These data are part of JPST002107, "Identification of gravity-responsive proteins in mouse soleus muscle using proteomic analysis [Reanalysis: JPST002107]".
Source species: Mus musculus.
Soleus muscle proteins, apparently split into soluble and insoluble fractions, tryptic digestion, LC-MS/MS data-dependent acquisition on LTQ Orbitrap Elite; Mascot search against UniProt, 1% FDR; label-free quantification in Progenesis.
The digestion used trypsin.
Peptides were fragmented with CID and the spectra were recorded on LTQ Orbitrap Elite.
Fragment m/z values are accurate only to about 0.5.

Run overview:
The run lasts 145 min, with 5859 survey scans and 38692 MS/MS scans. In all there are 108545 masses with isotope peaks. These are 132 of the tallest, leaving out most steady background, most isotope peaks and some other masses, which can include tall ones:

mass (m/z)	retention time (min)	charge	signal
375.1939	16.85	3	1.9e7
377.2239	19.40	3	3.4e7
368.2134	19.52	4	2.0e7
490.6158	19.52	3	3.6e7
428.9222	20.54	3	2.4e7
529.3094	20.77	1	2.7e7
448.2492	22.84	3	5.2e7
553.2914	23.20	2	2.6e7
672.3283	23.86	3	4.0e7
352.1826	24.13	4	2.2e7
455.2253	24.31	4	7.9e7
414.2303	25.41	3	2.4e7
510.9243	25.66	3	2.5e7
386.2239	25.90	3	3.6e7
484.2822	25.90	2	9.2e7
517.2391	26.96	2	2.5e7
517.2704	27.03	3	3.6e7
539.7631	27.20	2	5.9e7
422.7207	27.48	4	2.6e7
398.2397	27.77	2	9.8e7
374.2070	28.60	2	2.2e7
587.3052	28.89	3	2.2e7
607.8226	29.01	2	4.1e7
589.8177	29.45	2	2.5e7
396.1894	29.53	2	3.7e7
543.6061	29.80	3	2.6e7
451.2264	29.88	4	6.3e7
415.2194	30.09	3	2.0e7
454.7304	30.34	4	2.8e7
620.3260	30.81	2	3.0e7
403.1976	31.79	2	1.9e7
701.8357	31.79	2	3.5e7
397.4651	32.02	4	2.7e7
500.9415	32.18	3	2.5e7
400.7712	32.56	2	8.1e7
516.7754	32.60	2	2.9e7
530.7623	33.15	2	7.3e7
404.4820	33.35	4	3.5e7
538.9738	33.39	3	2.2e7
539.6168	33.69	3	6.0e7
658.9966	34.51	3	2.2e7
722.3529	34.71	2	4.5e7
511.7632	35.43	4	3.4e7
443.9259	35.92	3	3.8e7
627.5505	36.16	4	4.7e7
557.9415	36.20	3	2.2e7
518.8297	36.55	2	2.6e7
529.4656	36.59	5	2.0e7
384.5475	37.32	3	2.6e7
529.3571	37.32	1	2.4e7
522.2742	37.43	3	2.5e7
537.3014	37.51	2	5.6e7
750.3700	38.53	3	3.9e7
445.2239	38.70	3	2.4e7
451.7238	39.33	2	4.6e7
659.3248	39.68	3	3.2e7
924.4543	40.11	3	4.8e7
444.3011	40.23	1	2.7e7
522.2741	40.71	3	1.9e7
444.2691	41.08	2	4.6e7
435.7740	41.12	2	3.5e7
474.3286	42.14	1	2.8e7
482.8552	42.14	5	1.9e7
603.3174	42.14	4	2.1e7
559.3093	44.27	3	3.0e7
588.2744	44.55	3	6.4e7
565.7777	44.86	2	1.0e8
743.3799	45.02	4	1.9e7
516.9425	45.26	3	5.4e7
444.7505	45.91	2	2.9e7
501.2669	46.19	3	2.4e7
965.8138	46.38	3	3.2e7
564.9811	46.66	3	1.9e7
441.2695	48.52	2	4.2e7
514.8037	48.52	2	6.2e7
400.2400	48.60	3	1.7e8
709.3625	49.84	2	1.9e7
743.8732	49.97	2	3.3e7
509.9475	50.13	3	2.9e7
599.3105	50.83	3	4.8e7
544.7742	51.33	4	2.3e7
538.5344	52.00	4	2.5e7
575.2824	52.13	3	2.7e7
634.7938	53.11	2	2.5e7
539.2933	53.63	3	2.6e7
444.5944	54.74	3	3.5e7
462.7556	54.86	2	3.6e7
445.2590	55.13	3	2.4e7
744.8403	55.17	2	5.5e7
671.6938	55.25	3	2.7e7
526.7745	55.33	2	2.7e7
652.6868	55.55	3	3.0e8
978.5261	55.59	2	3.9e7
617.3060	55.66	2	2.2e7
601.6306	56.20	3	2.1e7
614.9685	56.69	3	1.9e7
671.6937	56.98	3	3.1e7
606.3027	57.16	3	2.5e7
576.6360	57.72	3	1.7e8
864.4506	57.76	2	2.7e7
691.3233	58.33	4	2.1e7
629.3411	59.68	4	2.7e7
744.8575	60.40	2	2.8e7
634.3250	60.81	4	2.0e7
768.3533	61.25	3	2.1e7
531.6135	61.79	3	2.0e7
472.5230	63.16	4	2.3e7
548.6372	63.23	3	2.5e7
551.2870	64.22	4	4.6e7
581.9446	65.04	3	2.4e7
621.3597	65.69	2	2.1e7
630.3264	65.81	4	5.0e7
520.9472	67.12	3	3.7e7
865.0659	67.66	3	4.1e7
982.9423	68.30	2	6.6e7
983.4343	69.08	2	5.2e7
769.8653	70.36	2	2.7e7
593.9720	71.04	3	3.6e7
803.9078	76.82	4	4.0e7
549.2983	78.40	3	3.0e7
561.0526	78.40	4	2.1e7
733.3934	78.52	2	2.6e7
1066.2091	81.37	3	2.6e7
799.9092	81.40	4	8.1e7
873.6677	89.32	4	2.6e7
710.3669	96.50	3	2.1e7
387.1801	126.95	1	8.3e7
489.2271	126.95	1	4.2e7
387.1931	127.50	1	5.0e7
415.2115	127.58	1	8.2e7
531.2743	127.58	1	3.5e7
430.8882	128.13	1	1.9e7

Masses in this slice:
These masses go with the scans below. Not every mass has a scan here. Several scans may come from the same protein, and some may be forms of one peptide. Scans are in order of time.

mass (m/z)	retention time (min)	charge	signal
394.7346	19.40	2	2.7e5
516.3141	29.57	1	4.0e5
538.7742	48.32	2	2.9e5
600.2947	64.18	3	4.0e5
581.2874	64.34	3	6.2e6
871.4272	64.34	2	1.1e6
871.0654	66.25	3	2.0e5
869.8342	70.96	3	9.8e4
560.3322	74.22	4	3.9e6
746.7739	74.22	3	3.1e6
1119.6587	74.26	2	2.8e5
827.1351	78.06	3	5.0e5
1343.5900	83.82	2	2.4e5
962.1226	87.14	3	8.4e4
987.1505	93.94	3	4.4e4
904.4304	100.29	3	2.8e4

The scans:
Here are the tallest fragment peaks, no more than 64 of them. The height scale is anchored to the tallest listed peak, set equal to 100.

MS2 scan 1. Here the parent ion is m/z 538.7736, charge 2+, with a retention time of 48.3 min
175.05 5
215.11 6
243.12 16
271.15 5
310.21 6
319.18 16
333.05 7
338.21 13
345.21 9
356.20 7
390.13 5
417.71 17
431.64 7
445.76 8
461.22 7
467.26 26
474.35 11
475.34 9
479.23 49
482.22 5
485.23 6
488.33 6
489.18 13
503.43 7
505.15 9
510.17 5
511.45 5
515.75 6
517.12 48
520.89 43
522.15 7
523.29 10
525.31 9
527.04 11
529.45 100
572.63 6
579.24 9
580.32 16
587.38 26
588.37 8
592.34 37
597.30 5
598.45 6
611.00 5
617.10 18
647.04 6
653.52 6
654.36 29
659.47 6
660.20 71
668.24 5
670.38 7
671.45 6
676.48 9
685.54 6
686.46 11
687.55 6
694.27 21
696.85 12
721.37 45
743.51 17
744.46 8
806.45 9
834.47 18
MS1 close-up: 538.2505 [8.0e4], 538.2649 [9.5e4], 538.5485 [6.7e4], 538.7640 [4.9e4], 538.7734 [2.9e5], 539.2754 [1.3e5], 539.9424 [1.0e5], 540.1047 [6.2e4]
Best candidate: ELIELC(cam)SGR - secure
Protein: Myomesin-3 (Myom3, A2ABU4)
Fragment assignments: 175.05 (y1); 243.12 (b2); 319.18 (y3); 338.21 (b3-H2O); 356.20 (b3); 417.71 (y7++); 461.22 (y4-H2O); 467.26 (b4-H2O); 474.35 (y8++); 479.23 (y4); 485.23 (b4); 529.45 (precursor-H2O++); 580.32 (b5-H2O); 592.34 (y5); 598.45 (b5); 721.37 (y6); 834.47 (y7)

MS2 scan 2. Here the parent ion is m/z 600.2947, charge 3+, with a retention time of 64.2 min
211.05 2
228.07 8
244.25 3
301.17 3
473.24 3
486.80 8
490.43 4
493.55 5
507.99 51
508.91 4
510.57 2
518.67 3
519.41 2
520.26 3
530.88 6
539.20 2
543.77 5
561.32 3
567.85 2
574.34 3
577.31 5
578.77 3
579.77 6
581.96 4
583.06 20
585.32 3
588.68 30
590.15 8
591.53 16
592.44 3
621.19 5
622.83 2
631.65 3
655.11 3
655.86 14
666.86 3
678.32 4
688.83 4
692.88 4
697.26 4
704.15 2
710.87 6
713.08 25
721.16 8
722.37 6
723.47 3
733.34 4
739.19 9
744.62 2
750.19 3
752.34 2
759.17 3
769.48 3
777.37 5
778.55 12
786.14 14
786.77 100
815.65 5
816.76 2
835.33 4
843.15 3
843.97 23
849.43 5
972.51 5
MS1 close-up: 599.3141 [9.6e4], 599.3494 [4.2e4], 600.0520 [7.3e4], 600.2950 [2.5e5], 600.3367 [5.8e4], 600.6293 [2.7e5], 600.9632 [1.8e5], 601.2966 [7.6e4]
Best candidate: no confident match

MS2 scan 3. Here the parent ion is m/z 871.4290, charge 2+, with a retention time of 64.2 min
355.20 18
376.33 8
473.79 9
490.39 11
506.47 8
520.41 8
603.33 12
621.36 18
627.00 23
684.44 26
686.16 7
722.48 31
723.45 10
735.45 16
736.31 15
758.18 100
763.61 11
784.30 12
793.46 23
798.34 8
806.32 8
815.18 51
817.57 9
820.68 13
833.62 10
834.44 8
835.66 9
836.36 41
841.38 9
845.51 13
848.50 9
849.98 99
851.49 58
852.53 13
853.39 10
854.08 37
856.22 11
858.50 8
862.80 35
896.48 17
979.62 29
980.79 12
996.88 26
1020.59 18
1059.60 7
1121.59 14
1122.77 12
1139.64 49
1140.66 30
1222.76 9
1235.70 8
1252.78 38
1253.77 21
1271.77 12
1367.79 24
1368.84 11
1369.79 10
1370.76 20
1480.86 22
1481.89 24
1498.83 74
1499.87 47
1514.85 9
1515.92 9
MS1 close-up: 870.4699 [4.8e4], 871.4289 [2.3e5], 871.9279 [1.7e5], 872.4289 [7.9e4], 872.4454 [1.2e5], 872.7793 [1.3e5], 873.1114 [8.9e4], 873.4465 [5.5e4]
Best candidate: LNFDLC(cam)KETTFEPK - secure
Protein: Myosin-binding protein C, slow-type (Mybpc1, A0A571BEN1)
Fragment assignments: 355.20 (y3-H2O); 490.39 (b4 or y8++); 520.41 (y4); 603.33 (b5); 621.36 (y5); 627.00 (y10++); 684.44 (y11++); 722.48 (y6); 723.45 (y6 13C); 735.45 (a6); 758.18 (y12++); 798.34 (b13++); 815.18 (y13++); 851.49 (y7); 852.53 (y7 13C); 862.80 (precursor-H2O++); 979.62 (y8); 980.79 (y8 13C); 1020.59 (b8); 1121.59 (b9); 1122.77 (b9 13C); 1139.64 (y9); 1140.66 (y9 13C); 1222.76 (b10); 1235.70 (y10-NH3); 1252.78 (y10); 1253.77 (y10 13C); 1367.79 (y11); 1368.84 (y11 13C); 1480.86 (b12-H2O); 1498.83 (b12); 1499.87 (b12 13C); 1514.85 (y12); 1515.92 (y12 13C)

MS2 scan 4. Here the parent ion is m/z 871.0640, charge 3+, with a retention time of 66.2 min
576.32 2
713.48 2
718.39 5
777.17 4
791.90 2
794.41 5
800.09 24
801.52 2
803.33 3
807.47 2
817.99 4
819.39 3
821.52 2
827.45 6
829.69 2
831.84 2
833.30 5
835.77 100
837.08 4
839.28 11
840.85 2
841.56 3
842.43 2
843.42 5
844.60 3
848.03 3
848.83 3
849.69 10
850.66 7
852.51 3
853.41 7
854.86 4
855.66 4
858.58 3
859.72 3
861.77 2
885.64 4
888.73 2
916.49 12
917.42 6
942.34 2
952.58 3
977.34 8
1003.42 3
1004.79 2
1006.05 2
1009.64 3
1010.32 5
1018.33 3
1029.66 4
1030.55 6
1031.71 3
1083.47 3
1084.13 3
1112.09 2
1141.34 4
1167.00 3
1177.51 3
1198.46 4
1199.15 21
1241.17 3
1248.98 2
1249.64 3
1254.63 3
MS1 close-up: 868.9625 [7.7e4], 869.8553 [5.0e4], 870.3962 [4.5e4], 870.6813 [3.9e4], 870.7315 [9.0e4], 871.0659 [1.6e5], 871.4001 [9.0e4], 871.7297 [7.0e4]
Best candidate: ITDDM(ox)DQVELKEFNPNEQSWR selected as M+1 - favoured
Protein: DnaJ homolog subfamily A member 4 (Dnaja4, Q9JMC3), if the peptide is right
Fragment assignments: 576.32 (y4); 819.39 (y6); 839.28 (y13++ or b14-H2O++); 916.49 (y7); 1030.55 (y8); 1031.71 (y8 13C); 1177.51 (y9)

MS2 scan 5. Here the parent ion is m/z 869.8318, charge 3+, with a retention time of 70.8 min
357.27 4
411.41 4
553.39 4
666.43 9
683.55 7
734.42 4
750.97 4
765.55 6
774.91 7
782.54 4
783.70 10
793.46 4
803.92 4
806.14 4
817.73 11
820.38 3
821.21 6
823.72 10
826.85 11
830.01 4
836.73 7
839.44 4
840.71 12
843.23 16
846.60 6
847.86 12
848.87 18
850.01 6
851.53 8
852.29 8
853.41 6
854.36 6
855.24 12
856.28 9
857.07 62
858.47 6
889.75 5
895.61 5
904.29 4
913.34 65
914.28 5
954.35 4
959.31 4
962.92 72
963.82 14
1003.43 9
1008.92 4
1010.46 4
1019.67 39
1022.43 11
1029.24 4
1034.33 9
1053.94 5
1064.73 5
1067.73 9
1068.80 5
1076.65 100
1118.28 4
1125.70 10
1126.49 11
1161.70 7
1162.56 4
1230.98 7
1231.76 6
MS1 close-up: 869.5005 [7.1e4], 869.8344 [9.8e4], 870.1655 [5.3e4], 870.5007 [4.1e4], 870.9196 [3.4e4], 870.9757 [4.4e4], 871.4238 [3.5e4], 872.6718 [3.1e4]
Best candidate: VGEAVNLVIPFQ(deam)GKPRPELTWKK - uncertain
Protein: Myosin-binding protein C, slow-type (Mybpc1, A0A571BEN1), if the peptide is right
Fragment assignments: 357.27 (b4); 666.43 (b7-NH3); 683.55 (b7); 782.54 (b8); 857.07 (y14++); 895.61 (b9); 913.34 (y15++); 962.92 (y16++); 1019.67 (y17++); 1067.73 (y18-H2O++); 1076.65 (y18++); 1126.49 (y19++); 1161.70 (y20++)

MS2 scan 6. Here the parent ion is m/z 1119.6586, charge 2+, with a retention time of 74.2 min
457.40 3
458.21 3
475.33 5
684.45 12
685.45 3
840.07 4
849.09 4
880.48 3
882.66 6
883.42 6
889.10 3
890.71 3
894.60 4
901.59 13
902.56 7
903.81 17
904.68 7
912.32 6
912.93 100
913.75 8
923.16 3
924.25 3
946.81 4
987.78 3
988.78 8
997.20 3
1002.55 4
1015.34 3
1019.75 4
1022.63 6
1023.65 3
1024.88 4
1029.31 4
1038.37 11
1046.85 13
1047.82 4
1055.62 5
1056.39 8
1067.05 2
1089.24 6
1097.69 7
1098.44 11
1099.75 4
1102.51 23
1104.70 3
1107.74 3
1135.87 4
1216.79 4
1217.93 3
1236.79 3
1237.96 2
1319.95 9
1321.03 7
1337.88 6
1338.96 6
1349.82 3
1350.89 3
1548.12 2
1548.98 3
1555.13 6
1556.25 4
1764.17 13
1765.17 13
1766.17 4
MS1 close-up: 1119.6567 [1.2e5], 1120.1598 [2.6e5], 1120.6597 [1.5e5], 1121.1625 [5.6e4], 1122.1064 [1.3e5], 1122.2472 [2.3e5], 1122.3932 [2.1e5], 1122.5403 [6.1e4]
Best candidate: LSVDLRPLKITTPLTDQTVK - secure
Protein: Myosin-binding protein C, slow-type (Mybpc1, A0A571BEN1)
Fragment assignments: 457.40 (y4-H2O); 475.33 (y4); 684.45 (b6); 685.45 (b6 13C); 894.60 (b8); 901.59 (y8); 902.56 (y8 13C); 903.81 (y16-H2O++); 912.93 (y16++); 1002.55 (y9); 1019.75 (y18++); 1022.63 (b9); 1023.65 (b9 13C); 1046.85 (b19++); 1107.74 (a10); 1135.87 (b10); 1216.79 (y11); 1217.93 (y11 13C); 1236.79 (b11); 1237.96 (b11 13C); 1319.95 (b12-H2O); 1321.03 (b12-H2O 13C); 1337.88 (b12); 1548.12 (b14); 1764.17 (b16); 1765.17 (b16 13C)

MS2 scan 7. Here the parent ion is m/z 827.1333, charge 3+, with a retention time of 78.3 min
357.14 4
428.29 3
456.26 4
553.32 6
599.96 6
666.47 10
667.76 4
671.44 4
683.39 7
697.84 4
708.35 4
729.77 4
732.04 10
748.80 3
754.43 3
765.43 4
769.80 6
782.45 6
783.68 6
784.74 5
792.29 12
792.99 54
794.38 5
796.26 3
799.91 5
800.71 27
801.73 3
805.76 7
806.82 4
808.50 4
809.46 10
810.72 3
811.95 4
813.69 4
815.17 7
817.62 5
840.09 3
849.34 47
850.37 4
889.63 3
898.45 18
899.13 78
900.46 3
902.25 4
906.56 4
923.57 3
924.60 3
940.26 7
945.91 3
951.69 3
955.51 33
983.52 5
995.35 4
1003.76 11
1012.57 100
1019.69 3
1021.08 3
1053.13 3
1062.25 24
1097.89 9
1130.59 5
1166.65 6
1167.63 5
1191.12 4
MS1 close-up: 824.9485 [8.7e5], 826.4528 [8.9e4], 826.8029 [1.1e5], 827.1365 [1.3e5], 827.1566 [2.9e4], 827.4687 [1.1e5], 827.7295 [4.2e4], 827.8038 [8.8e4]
Best candidate: VGEAVNLVIPFQ(deam)GKPRPELTWK - favoured
Protein: Myosin-binding protein C, slow-type (Mybpc1, A0A571BEN1), if the peptide is right
Fragment assignments: 357.14 (b4); 456.26 (b5); 666.47 (b7-NH3); 683.39 (b7); 732.04 (y19+++); 765.43 (b8-NH3); 782.45 (b8); 792.99 (y13++); 849.34 (y14++); 899.13 (y15++); 955.51 (y16++); 1003.76 (y17-H2O++); 1012.57 (y17++); 1062.25 (y18++); 1097.89 (y19++)

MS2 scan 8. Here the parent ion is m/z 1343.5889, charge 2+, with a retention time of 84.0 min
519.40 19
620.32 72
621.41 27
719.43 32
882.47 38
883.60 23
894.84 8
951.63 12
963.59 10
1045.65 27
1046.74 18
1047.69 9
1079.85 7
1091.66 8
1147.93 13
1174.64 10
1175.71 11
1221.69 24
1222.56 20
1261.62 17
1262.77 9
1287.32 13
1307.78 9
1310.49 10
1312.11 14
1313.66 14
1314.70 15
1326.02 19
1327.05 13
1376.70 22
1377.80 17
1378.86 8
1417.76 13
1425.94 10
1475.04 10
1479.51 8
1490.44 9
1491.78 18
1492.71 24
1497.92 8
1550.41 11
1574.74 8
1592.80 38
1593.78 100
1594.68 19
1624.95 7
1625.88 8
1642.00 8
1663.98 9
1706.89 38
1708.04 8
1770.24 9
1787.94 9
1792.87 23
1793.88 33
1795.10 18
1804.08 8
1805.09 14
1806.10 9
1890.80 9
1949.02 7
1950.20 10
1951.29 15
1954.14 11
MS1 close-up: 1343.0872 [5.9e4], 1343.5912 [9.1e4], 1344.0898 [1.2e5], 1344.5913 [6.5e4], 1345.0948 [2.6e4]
Best candidate: IMFIN(deam)NC(cam)SLTDDSEYYVTAGDEK - uncertain / IMFINN(deam)C(cam)SLTDDSEYYVTAGDEK - uncertain
Positional isomers that this scan does not fully resolve.
Protein: Myosin-binding protein C, slow-type (Mybpc1, A0A571BEN1)
Fragment assignments for the leading candidate: 519.40 (y5); 620.32 (y6 or b5); 719.43 (y7); 882.47 (y8); 883.60 (y8 13C); 963.59 (b8-H2O); 1045.65 (y9); 1046.74 (y9 13C); 1091.66 (y19++); 1174.64 (y10); 1221.69 (y21++); 1261.62 (y11); 1262.77 (y11 13C); 1287.32 (y22++); 1310.49 (b11); 1376.70 (y12); 1377.80 (y12 13C); 1425.94 (b12); 1491.78 (y13); 1574.74 (y14-H2O); 1592.80 (y14); 1624.95 (b14-NH3); 1625.88 (b14-NH3 13C); 1642.00 (b14); 1787.94 (b15-NH3); 1792.87 (y16)

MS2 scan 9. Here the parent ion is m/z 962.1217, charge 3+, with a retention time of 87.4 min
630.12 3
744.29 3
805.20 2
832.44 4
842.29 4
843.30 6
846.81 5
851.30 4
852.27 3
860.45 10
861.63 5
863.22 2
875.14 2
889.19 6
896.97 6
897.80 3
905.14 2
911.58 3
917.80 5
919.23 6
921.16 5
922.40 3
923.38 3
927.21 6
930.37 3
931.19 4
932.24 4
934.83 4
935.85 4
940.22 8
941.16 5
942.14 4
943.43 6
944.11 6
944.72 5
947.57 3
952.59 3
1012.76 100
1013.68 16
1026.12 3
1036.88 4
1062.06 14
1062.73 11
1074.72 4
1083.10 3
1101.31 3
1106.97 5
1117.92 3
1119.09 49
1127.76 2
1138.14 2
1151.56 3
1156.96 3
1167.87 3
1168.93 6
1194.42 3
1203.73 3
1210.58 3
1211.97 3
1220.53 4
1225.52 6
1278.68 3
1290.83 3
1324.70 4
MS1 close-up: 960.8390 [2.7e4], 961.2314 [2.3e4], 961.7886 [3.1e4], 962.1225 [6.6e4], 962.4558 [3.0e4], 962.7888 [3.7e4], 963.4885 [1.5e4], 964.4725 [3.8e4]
Best candidate: SSEMN(deam)VLVPQDDDYREFPIPEQFK - outside chance / SSEMNVLVPQDDDYREFPIPEQFK selected as M+1 - outside chance / SSEMNVLVPQDDDYREFPIPEQ(deam)FK - outside chance
Protein: Adenylyl cyclase-associated protein 2 (Cap2, Q9CYT6), if the peptide is right
Fragment assignments for the leading candidate: 940.22 (b16++); 1012.76 (y16++); 1062.06 (y17++); 1062.73 (b18++)

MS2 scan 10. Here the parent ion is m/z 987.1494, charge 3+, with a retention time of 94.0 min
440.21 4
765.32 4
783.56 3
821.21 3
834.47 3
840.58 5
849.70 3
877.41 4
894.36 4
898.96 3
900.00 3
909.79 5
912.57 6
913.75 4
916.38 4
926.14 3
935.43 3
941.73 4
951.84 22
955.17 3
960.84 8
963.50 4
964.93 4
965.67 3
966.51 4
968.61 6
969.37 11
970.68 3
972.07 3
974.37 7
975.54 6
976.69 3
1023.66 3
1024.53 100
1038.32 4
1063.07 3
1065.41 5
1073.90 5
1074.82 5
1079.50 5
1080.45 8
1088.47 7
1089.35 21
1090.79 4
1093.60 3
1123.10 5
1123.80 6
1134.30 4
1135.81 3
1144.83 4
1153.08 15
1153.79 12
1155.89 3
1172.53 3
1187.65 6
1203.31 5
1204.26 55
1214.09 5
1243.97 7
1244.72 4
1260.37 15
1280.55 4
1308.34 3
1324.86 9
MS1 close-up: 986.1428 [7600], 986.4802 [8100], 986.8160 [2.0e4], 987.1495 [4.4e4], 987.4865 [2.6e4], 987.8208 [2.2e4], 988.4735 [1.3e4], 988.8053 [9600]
Best candidate: YFEITEEPPFVHYLNTFSSKEPQR selected as M+1 - favoured / YFEITEEPPFVHYLN(deam)TFSSKEPQR - outside chance
The 1 Da shift has two readings: isotope or deamidation.
Protein: Isoform B of Coronin-6 (Coro6, Q920M5-2) (or a close relative)
Fragment assignments for the leading candidate: 440.21 (b3); 765.32 (b6-H2O); 894.36 (b7-H2O); 1079.50 (y9); 1153.08 (y19++); 1260.37 (y21++); 1324.86 (y22++)

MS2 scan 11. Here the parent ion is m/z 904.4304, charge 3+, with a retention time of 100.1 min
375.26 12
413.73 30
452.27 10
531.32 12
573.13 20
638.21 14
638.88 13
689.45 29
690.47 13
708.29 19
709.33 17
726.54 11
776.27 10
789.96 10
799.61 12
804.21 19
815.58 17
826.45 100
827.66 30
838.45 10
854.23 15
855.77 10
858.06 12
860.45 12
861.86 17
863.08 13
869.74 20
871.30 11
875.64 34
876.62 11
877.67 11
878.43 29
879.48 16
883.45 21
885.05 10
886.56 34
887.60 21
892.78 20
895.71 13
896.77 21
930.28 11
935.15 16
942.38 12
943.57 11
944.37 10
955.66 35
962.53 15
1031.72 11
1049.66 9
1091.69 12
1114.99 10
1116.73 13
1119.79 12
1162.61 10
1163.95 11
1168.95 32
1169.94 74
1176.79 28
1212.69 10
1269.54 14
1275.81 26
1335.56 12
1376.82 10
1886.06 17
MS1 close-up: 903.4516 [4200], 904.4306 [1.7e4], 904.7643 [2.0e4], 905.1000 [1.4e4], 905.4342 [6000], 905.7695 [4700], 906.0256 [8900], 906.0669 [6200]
Best candidate: H(cam)GGEDYVFSLLTGYC(cam)EPPTGVSLR - outside chance / (cam)-HGGEDYVFSLLTGYC(cam)EPPTGVSLR - outside chance / HGGED(cam)YVFSLLTGYC(cam)EPPTGVSLR - outside chance / HGGE(cam)DYVFSLLTGYC(cam)EPPTGVSLR - outside chance
Positional isomers that this scan does not fully resolve.
Protein: Cytochrome c1, heme protein, mitochondrial (Cyc1, Q9D0M3), if the peptide is right
Fragment assignments for the leading candidate: 375.26 (y3); 531.32 (y5); 815.58 (b7); 826.45 (y8); 875.64 (y16++); 955.66 (y9); 962.53 (b8); 1031.72 (b18-H2O++ or b9-H2O); 1049.66 (b9); 1119.79 (b20++); 1162.61 (b10); 1168.95 (b21++); 1212.69 (b22++); 1269.54 (b23++); 1275.81 (b11); 1376.82 (b12); 1886.06 (b16)

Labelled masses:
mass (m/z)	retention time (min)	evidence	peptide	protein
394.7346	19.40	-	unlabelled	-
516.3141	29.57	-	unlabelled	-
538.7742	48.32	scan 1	ELIELC(cam)SGR	Myom3
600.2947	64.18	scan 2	unlabelled	-
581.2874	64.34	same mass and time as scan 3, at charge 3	LNFDLC(cam)KETTFEPK	Mybpc1
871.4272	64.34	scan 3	LNFDLC(cam)KETTFEPK	Mybpc1
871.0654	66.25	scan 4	ITDDM(ox)DQVELKEFNPNEQSWR selected as M+1 (uncertain)	Dnaja4, if the peptide is right
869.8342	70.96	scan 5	VGEAVNLVIPFQ(deam)GKPRPELTWKK (uncertain)	Mybpc1, if the peptide is right
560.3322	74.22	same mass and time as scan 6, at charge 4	LSVDLRPLKITTPLTDQTVK	Mybpc1
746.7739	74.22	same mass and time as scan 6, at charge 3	LSVDLRPLKITTPLTDQTVK	Mybpc1
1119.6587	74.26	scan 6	LSVDLRPLKITTPLTDQTVK	Mybpc1
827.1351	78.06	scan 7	VGEAVNLVIPFQ(deam)GKPRPELTWK (uncertain)	Mybpc1, if the peptide is right
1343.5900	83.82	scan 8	IMFIN(deam)NC(cam)SLTDDSEYYVTAGDEK (site uncertain)	Mybpc1
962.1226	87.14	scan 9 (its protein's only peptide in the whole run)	SSEMN(deam)VLVPQDDDYREFPIPEQFK (only a guess)	Cap2, if the peptide is right (rests on one peptide)
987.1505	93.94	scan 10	YFEITEEPPFVHYLNTFSSKEPQR selected as M+1 (uncertain)	Coro6 (or a close relative)
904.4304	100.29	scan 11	H(cam)GGEDYVFSLLTGYC(cam)EPPTGVSLR (only a guess)	Cyc1, if the peptide is right

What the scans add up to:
- Scans 3, 6 and 8: 3 peptides of Myosin-binding protein C, slow-type (Mybpc1, A0A571BEN1). These scans cover residues 295-317, 413-432 and 656-669 of its 1139 residues. Scans 5 and 7 may belong here too.